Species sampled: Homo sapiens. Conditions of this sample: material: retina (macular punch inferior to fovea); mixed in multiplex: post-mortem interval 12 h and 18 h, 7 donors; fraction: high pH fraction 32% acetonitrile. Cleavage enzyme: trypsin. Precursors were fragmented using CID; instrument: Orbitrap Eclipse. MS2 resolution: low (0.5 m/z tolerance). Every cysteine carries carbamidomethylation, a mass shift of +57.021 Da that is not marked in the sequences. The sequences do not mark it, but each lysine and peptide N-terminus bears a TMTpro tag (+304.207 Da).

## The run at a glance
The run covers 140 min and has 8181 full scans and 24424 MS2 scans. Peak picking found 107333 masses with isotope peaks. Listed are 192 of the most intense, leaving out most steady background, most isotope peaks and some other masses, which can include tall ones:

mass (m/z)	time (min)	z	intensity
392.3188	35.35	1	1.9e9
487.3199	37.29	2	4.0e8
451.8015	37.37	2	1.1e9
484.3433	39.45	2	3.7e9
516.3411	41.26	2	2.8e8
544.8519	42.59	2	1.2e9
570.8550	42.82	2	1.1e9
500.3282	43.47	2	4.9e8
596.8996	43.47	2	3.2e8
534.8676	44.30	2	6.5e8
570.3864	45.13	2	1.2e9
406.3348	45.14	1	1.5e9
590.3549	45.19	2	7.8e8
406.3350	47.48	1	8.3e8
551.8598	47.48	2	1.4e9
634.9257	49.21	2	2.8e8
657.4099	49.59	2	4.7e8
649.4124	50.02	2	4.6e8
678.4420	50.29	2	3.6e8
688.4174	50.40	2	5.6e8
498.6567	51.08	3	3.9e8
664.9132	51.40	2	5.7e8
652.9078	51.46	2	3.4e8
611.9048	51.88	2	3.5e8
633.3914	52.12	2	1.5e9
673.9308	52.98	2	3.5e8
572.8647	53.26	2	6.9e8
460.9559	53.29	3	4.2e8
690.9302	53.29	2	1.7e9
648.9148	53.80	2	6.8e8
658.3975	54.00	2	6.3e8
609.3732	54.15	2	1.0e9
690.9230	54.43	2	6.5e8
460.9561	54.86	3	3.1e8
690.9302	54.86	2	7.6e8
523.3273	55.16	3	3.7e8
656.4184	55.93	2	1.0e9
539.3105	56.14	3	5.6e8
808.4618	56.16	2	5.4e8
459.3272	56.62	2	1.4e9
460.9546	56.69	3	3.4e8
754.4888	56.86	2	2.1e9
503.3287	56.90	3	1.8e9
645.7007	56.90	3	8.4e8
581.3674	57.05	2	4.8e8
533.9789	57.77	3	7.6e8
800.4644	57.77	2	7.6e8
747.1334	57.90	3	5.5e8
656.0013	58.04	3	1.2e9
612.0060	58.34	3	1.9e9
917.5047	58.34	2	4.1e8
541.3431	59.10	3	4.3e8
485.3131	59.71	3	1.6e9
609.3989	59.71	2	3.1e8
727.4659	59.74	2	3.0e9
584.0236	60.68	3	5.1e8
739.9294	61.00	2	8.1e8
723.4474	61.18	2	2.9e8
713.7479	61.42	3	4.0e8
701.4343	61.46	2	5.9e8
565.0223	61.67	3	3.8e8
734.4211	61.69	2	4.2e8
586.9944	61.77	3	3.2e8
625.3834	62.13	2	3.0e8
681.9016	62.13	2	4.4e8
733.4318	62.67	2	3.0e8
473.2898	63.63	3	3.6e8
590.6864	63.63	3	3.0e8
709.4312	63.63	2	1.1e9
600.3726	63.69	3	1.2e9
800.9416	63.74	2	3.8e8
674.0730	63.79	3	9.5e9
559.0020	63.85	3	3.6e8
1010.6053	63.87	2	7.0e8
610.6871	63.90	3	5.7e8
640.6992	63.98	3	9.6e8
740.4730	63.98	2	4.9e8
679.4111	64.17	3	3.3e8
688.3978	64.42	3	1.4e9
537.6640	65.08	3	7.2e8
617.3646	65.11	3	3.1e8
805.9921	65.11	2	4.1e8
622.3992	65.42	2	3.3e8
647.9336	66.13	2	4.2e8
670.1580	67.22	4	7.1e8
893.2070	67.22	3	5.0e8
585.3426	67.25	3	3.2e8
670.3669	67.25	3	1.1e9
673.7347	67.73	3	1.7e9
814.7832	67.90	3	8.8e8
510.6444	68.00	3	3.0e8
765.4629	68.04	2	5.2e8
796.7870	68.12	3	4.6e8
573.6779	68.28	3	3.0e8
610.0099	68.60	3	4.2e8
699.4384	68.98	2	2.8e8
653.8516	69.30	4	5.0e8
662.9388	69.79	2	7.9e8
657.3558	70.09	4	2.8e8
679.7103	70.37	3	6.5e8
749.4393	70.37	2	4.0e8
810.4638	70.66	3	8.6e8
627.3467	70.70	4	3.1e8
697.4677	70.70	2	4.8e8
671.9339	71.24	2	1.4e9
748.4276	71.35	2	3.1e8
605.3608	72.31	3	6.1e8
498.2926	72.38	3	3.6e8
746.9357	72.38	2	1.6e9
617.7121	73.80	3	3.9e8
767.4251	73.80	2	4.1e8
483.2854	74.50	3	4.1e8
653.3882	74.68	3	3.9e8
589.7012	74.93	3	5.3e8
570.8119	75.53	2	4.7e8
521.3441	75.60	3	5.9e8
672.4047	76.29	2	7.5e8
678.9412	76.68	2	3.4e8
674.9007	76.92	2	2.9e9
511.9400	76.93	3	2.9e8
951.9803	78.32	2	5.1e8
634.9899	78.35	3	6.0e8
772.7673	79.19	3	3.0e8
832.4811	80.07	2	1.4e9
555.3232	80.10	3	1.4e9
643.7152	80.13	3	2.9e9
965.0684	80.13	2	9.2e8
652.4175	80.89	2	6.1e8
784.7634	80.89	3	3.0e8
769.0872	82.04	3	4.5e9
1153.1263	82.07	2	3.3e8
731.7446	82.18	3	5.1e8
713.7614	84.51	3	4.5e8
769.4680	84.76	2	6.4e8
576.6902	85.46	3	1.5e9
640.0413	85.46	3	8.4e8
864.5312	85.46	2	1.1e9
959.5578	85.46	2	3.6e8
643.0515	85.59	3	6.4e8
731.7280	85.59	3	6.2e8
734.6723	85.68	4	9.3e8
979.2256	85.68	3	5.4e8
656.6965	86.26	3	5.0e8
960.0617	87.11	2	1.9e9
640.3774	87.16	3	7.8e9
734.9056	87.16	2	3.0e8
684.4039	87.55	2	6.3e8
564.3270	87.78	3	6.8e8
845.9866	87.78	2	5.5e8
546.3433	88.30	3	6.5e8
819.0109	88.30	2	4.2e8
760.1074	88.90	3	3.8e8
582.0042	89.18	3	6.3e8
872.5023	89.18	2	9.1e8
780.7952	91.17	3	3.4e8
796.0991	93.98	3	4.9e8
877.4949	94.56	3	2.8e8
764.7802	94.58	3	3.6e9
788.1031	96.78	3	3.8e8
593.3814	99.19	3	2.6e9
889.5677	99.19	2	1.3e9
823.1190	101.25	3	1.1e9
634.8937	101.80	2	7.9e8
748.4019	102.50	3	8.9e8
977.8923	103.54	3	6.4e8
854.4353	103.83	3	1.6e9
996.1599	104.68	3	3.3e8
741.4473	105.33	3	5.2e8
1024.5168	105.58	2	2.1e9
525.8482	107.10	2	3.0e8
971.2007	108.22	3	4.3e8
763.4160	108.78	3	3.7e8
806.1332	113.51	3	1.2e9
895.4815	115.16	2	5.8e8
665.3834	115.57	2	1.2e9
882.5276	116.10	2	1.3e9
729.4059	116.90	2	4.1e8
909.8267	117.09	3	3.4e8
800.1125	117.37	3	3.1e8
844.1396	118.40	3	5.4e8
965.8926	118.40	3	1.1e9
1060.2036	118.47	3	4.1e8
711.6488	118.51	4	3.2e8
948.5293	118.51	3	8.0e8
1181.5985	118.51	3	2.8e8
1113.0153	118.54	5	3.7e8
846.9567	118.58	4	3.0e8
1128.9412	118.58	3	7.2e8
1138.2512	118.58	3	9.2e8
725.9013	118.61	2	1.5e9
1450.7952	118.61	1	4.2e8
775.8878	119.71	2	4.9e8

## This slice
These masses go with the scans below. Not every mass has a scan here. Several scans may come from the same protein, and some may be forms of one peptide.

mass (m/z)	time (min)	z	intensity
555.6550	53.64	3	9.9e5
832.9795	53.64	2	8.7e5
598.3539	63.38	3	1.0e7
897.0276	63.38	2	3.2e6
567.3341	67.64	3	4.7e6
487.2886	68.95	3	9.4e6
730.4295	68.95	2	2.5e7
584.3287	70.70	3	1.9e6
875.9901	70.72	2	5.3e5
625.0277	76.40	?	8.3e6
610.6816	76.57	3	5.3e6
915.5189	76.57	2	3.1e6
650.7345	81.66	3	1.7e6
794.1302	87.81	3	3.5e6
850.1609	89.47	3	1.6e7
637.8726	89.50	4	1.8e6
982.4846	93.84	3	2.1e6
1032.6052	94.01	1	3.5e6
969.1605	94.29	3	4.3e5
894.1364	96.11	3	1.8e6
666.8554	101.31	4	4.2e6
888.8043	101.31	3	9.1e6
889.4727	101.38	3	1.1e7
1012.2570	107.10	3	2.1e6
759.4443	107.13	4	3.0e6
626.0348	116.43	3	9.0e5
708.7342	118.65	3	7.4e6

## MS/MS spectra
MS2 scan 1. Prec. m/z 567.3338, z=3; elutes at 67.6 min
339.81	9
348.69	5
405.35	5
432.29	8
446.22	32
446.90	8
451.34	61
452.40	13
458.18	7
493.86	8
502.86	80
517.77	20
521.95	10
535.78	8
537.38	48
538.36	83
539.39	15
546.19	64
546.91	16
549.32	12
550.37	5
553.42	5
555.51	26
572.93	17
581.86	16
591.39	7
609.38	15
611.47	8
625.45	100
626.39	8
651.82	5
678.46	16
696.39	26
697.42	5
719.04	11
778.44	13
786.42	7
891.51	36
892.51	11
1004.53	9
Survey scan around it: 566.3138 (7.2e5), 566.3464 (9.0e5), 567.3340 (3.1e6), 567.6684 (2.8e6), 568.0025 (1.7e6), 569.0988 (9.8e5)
Assigned peaks:
  451.34 y1
  538.36 y2
  609.38 y3
  696.39 y4
  348.69 y4^2
  405.35 y5^2
  778.44 b4
  891.51 b5
  446.22 b5^2
  1004.53 b6
  502.86 b6^2
  546.19 b7^2
  581.86 b8^2
  625.45 b9^2
  591.39 y3-H2O
  678.46 y4-H2O
  493.86 b6-H2O^2
  537.38 b7-H2O^2
  572.93 b8-H2O^2
  452.40 y1 13C
  539.39 y2 13C
  697.42 y4 13C
  892.51 b5 13C
Putative peptide: WTEGLISASK, almost certain

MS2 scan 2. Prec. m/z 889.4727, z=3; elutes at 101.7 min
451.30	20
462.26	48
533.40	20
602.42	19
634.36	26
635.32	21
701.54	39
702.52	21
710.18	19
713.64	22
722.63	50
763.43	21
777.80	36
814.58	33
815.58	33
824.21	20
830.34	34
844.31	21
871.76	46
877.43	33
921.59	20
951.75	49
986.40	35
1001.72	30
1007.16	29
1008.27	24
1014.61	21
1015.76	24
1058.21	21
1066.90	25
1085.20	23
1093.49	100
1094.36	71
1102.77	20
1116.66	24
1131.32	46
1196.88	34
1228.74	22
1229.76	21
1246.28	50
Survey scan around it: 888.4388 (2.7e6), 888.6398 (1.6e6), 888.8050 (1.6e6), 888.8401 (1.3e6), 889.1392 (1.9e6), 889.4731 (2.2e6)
Assigned peaks:
  462.26 y4
  533.40 y5
  634.36 y6
  763.43 y7
  1093.49 y10
  602.42 b3
  701.54 b4
  814.58 b5
  1228.74 b8
  722.63 b10^2
  830.34 b12^2
  951.75 b14^2
  1066.90 b16^2
  713.64 b10-H2O^2
  1007.16 b15-H2O^2
  702.52 b4 13C
  1094.36 y10 13C
  1229.76 b8 13C
Putative peptide: ALLVLWDINTQSNEETAGMVR at M+2, more likely than not

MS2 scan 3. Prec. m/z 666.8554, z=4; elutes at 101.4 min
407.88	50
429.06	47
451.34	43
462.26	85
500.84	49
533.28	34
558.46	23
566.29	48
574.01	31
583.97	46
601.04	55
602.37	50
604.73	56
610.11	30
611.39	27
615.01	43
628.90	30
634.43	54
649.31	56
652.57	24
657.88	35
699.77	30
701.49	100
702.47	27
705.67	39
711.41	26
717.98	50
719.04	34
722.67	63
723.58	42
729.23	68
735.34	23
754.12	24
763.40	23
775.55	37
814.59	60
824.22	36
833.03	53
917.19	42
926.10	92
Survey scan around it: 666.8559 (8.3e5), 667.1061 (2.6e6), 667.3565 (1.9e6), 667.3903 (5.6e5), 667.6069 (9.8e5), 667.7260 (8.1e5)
Assigned peaks:
  462.26 y4
  533.28 y5
  634.43 y6
  763.40 y7
  611.39 y11^2
  775.55 y14^2
  833.03 y15^2
  926.10 y16^2
  602.37 b3
  701.49 b4
  814.59 b5
  558.46 b7^2
  722.67 b10^2
  702.47 b4 13C
Putative peptide: ALLVLWDINTQSNEETAGMVR, almost certain

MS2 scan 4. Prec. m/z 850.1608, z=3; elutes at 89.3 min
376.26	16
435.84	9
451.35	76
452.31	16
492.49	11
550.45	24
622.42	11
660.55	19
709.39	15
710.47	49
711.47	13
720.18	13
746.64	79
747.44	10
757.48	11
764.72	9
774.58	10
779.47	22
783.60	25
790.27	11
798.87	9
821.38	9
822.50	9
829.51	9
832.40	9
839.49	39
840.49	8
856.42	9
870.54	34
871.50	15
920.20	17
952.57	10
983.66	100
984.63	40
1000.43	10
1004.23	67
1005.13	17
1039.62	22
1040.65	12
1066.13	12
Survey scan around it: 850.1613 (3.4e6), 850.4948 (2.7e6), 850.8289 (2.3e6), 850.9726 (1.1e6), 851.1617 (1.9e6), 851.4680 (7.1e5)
Assigned peaks:
  451.35 y1
  550.45 y2
  710.47 y3
  839.49 y4
  952.57 y5
  1039.62 y6
  783.60 y12^2
  376.26 b1
  757.48 b6
  870.54 b7
  983.66 b8
  720.18 b13^2
  920.20 b17^2
  822.50 y4-NH3
  774.58 y12-H2O^2
  660.55 b12-H2O^2
  746.64 b14-H2O^2
  452.31 y1 13C
  711.47 y3 13C
  840.49 y4 13C
  871.50 b7 13C
  984.63 b8 13C
  1040.65 y6 13C
Putative peptide: APGGGLILPGSLTASLECVK, almost certain

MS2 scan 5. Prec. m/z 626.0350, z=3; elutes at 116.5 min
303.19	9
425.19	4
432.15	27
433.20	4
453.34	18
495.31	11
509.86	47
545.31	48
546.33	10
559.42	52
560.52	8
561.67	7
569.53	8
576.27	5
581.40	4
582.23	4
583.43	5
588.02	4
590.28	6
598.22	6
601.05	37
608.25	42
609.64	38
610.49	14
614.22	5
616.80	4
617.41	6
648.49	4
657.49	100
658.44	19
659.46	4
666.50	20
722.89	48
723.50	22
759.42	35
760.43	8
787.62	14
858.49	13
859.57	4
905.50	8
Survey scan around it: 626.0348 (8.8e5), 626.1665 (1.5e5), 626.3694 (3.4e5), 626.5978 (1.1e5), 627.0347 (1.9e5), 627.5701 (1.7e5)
Assigned peaks:
  303.19 y2
  432.15 y3
  545.31 y4
  759.42 y6
  858.49 y7
  648.49 b3
  905.50 b5
  453.34 b5^2
  509.86 b6^2
  559.42 b7^2
  609.64 b8^2
  666.50 b9^2
  722.89 b10^2
  787.62 b11^2
  601.05 b8-H2O^2
  657.49 b9-H2O^2
  433.20 y3 13C
  546.33 y4 13C
  760.43 y6 13C
  859.57 y7 13C
Putative peptide: VLMQELVTLIEQR, almost certain

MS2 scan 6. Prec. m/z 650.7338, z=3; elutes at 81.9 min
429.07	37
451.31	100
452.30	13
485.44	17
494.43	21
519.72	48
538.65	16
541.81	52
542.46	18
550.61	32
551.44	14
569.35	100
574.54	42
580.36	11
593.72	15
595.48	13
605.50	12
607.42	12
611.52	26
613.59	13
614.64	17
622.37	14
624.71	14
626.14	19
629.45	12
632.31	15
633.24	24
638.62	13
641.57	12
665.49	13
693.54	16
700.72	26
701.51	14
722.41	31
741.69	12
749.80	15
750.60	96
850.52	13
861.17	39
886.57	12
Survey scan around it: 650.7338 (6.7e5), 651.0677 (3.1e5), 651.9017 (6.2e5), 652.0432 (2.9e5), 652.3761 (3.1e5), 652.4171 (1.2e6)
Assigned peaks:
  451.31 y1
  665.49 y3
  722.41 y4
  850.52 y5
  886.57 b6
  494.43 b7^2
  750.60 b12^2
  541.81 b8-H2O^2
  550.61 y2 or b8^2
  452.30 y1 13C
Putative peptide: GANLLLTLQGDVK, almost certain

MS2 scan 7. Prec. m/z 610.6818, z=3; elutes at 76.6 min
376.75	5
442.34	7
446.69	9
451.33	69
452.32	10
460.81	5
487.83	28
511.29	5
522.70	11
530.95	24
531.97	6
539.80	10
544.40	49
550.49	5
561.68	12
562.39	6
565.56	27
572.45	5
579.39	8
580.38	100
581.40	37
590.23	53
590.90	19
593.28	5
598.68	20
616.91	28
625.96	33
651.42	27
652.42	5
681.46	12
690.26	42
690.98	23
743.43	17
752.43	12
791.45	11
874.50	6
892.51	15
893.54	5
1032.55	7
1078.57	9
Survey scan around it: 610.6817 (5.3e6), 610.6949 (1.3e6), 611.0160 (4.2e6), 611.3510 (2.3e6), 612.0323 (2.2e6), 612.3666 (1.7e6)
Assigned peaks:
  451.33 y1
  580.38 y2
  651.42 y3
  752.43 y4
  376.75 y4^2
  791.45 b4
  892.51 b5
  446.69 b5^2
  1078.57 b6
  539.80 b6^2
  590.23 b7^2
  625.96 b8^2
  690.26 b9^2
  562.39 y2-H2O
  460.81 y5-H2O^2
  511.29 y6-H2O^2
  874.50 b5-H2O
  530.95 b6-H2O^2
  616.91 b8-H2O^2
  681.46 b9-H2O^2
  452.32 y1 13C
  581.40 y2 13C
  652.42 y3 13C
  893.54 b5 13C
Putative peptide: LFPETWTAEK, almost certain

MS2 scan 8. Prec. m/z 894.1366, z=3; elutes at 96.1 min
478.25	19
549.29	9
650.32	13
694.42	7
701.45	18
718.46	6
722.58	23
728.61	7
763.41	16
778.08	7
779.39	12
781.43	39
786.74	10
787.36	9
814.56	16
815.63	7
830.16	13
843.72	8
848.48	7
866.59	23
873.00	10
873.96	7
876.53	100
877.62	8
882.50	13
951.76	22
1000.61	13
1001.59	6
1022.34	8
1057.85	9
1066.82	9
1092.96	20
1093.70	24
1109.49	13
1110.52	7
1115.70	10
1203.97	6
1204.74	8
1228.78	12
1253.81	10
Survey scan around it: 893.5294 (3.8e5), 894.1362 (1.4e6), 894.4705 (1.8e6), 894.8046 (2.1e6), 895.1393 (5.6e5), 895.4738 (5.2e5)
Compared with scan 3, the neutral mass is about 16.00 Da heavier. Shared peaks include that scan's b4, b5 and b10^2. Moved by the same mass: scan 3's y4 to 478.25, y5 to 549.29, y6 to 650.32, y7 to 779.39.
Assigned peaks:
  478.25 y4
  549.29 y5
  650.32 y6
  779.39 y7
  1022.34 y9
  1109.49 y10
  701.45 b4
  814.56 b5
  1000.61 b6
  1115.70 b7
  1228.78 b8
  722.58 b10^2
  786.74 b11^2
  830.16 b12^2
  951.76 b14^2
  1066.82 b16^2
  1203.97 b19^2
  1253.81 b20^2
  815.63 b5 13C
  1001.59 b6 13C
  1110.52 y10 13C
Putative peptide: ALLVLWDINTQSNEETAGM(+15.99)VR, almost certain

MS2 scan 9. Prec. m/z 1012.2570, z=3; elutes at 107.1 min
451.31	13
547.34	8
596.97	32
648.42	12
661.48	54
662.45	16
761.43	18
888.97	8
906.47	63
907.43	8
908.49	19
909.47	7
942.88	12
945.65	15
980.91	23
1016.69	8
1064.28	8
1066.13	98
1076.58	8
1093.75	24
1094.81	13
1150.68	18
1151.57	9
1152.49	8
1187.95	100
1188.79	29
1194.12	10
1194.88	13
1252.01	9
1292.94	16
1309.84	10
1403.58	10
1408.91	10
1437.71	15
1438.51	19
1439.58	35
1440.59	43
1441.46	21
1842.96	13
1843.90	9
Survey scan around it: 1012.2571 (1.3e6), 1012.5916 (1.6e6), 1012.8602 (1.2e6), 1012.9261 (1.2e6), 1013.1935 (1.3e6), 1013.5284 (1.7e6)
Assigned peaks:
  451.31 y1
  661.48 y3
  1093.75 y4
  596.97 y5^2
  1408.91 y7
  942.88 y11^2
  1064.28 y13^2
  1194.12 y15^2
  1252.01 y16^2
  648.42 b3
  761.43 b4
  908.49 b5
  1150.68 b7
  1842.96 b13
  1187.95 b15^2
  1292.94 b17^2
  547.34 y2-NH3 or y4^2
  662.45 y3 13C
  909.47 b5 13C
  1094.81 y4 13C
  1151.57 b7 13C
  1843.90 b13 13C
Putative peptide: LDDLFLESFEITDVKPLK, almost certain

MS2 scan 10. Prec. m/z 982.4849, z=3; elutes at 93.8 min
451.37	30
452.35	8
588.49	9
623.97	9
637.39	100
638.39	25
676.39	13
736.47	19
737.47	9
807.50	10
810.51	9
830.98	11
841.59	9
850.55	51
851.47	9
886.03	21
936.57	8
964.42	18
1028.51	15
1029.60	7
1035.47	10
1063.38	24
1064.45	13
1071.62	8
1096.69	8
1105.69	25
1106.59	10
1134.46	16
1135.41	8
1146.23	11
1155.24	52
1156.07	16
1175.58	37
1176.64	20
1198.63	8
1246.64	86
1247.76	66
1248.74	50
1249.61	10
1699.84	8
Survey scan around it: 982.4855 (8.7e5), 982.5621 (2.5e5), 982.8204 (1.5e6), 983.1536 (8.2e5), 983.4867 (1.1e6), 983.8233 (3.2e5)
Assigned peaks:
  451.37 y1
  637.39 y2
  736.47 y3
  807.50 y4
  936.57 y5
  1198.63 y7
  1699.84 y12
  850.55 y12^2
  886.03 y13^2
  810.51 b4
  1028.51 b6
  1175.58 b7
  588.49 b7^2
  1246.64 b8
  623.97 b8^2
  830.98 b12^2
  1105.69 b17^2
  1155.24 b18^2
  841.59 y12-H2O^2
  1096.69 b17-H2O^2
  1146.23 b18-H2O^2
  638.39 y2 13C
  737.47 y3 13C
  1029.60 b6 13C
  1176.64 b7 13C
Putative peptide: FMVQSMFAPTDTSDM(+15.99)EAVWK, almost certain

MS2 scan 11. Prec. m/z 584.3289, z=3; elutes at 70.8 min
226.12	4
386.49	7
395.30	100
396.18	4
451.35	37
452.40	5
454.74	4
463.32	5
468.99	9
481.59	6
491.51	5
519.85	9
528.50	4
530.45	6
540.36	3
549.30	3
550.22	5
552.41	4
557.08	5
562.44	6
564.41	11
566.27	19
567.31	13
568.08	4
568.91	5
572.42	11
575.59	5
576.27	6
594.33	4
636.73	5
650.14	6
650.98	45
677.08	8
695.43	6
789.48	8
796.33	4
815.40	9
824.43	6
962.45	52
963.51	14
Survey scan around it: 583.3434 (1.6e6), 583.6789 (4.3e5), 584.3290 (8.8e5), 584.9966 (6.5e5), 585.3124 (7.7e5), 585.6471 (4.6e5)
Assigned peaks:
  451.35 y1
  226.12 y1^2
  564.41 y2
  789.48 y4
  395.30 y4^2
  468.99 y5^2
  815.40 b4
  962.45 b5
  530.45 b6^2
  594.33 b7^2
  650.98 b8^2
  452.40 y1 13C
  963.51 b5 13C
Putative peptide: YSEMFPQIK, highly likely

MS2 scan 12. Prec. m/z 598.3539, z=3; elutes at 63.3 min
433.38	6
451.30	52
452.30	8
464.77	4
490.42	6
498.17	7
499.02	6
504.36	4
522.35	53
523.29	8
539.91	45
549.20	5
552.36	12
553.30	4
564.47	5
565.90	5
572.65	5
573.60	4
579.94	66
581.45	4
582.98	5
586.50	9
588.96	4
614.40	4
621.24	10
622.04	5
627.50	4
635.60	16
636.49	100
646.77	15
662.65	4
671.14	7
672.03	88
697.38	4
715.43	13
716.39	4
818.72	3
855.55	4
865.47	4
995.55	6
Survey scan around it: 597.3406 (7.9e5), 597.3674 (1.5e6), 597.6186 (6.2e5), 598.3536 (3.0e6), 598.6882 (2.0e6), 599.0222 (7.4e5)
Assigned peaks:
  451.30 y1
  522.35 y2
  635.60 y3
  855.55 y5
  552.36 y7^2
  995.55 b7
  579.94 b8^2
  636.49 b9^2
  672.03 b10^2
  504.36 y2-H2O
  452.30 y1 13C
  523.29 y2 13C
Putative peptide: ATVNTFGYIAK, highly likely

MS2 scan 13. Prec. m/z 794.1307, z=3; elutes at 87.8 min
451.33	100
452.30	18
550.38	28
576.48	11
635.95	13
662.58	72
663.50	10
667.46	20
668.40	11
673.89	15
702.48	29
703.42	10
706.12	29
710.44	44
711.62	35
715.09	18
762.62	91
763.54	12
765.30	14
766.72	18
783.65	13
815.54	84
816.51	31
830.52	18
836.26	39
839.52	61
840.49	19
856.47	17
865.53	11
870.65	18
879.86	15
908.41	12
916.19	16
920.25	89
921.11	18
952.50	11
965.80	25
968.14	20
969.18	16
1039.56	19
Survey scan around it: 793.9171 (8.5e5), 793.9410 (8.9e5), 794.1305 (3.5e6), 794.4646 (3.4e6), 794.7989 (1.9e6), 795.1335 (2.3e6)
Compared with scan 4, this peptide measures about 168.09 Da lighter. Shared peaks include scan 4's y1, y2, y3, y4, y5, y6 and y12^2. Shifted by that mass, divided by the ion's charge: scan 4's b7 to 702.48 (b5 here), b8 to 815.54 (b6 here), b13^2 to 635.95 (b11^2 here), b17^2 to 836.26 (b15^2 here).
Assigned peaks:
  451.33 y1
  550.38 y2
  710.44 y3
  839.52 y4
  952.50 y5
  1039.56 y6
  783.65 y12^2
  702.48 b5
  815.54 b6
  635.95 b11^2
  715.09 b13^2
  836.26 b15^2
  916.19 b16^2
  965.80 b17^2
  576.48 b10-H2O^2
  762.62 b14-H2O^2
  662.58 b12-H2O^2 or y9^2
  452.30 y1 13C
  703.42 b5 13C
  816.51 b6 13C
  840.49 y4 13C
Putative peptide: GGGLILPGSLTASLECVK, almost certain

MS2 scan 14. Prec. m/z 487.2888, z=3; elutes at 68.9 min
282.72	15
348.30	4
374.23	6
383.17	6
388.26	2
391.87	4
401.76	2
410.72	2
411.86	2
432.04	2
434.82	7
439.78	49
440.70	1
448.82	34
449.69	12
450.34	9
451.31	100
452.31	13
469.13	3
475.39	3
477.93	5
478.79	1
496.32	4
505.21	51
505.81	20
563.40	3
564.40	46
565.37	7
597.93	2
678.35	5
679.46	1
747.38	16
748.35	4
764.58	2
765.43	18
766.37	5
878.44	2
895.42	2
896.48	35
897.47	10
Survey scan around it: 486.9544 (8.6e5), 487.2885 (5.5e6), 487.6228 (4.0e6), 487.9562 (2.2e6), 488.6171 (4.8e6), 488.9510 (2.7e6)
Assigned peaks:
  451.31 y1
  564.40 y2
  282.72 y2^2
  565.37 b2
  765.43 b4
  896.48 b5
  678.35 y3-NH3
  747.38 b4-H2O
  374.23 b4-H2O^2
  505.21 b6^2 or y6^2
  679.46 y3-NH3 13C
  748.35 b4-H2O 13C
  897.47 b5 13C
Putative peptide: M(+15.99)LEAMIK, almost certain

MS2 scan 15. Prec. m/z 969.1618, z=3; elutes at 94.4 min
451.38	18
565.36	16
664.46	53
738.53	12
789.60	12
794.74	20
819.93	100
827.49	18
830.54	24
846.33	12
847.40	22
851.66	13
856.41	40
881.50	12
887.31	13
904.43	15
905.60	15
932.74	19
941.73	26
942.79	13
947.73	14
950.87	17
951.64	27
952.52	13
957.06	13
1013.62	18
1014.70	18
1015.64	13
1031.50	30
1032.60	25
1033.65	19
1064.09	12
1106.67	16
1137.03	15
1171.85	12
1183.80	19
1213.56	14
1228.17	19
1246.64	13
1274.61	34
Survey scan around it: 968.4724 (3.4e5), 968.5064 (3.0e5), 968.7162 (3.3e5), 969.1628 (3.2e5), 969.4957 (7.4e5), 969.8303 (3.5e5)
Assigned peaks:
  451.38 y1
  565.36 y2
  827.49 y4
  1031.50 y6
  1246.64 y8
  789.60 y11^2
  847.40 y12^2
  1013.62 b6
  1213.56 b8
  738.53 b10^2
  830.54 b12^2
  1032.60 y6 13C
Putative peptide: FVCQSSSIDFLASQGFDFNK, highly likely

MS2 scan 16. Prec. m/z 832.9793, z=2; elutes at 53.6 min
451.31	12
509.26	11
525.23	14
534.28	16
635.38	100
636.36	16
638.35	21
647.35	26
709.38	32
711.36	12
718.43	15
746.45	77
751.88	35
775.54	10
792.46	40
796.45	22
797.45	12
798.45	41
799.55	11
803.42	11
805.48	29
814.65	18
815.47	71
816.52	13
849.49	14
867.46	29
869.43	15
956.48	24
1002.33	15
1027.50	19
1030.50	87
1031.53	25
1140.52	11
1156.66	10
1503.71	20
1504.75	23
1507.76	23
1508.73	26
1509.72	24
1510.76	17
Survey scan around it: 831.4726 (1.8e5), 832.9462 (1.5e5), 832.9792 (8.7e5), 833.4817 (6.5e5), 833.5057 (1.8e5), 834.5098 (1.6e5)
Assigned peaks:
  451.31 y1
  635.38 y3
  798.45 y4
  869.43 y5
  956.48 y6
  1027.50 y7
  1140.52 y8
  525.23 b2
  638.35 b3
  709.38 b4
  796.45 b5
  867.46 b6
  1030.50 b7
  849.49 b6-H2O
  636.36 y3 13C
  797.45 b5 13C
  799.55 y4 13C
  1031.53 b7 13C
Putative peptide: GYLASAYPSK, almost certain

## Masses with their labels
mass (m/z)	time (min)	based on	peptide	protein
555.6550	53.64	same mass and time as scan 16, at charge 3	GYLASAYPSK	SLC6A20
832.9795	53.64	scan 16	GYLASAYPSK	SLC6A20
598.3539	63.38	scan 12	ATVNTFGYIAK	-
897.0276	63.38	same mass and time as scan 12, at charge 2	ATVNTFGYIAK	-
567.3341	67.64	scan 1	WTEGLISASK	HIP1R (or a close relative)
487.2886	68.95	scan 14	M(+15.99)LEAMIK	MICALL1
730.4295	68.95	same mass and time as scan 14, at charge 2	M(+15.99)LEAMIK	MICALL1
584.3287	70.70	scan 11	YSEMFPQIK	SLC6A20
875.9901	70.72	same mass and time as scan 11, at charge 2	YSEMFPQIK	SLC6A20
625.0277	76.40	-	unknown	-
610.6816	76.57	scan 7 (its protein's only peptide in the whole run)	LFPETWTAEK	NDUFAF4 (rests on one peptide)
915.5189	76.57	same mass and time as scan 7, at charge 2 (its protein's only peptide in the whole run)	LFPETWTAEK	NDUFAF4 (rests on one peptide)
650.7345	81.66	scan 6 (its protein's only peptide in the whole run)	GANLLLTLQGDVK	MAP4K2 (rests on one peptide)
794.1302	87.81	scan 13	GGGLILPGSLTASLECVK	AMER2
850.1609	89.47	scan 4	APGGGLILPGSLTASLECVK	AMER2
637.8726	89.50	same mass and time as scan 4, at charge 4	APGGGLILPGSLTASLECVK	AMER2
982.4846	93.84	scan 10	FMVQSMFAPTDTSDM(+15.99)EAVWK	VAPB
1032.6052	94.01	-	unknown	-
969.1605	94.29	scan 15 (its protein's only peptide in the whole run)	FVCQSSSIDFLASQGFDFNK	PARN (rests on one peptide)
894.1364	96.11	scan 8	ALLVLWDINTQSNEETAGM(+15.99)VR	RDH10
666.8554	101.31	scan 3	ALLVLWDINTQSNEETAGMVR	RDH10
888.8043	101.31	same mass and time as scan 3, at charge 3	ALLVLWDINTQSNEETAGMVR	RDH10
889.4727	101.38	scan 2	ALLVLWDINTQSNEETAGMVR at M+2 (uncertain)	RDH10, if the peptide is right
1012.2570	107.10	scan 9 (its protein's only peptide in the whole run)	LDDLFLESFEITDVKPLK	PNO1 (rests on one peptide)
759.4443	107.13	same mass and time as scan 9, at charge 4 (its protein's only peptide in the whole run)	LDDLFLESFEITDVKPLK	PNO1 (rests on one peptide)
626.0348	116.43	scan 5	VLMQELVTLIEQR	MICALL1
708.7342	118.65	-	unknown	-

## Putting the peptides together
- Scans 4 and 13: 2 peptides of APC membrane recruitment protein 2 (AMER2, Q8N7J2). These scans cover residues 219-238 of its 671 residues.
- Scans 5 and 14: 2 peptides of MICAL-like protein 1 (MICALL1, Q8N3F8). These scans cover residues 783-795 and 815-821 of its 863 residues.
- Scans 11 and 16: 2 peptides of Sodium- and chloride-dependent transporter XTRP3 (SLC6A20, Q9NP91). These scans cover residues 338-356 of its 592 residues.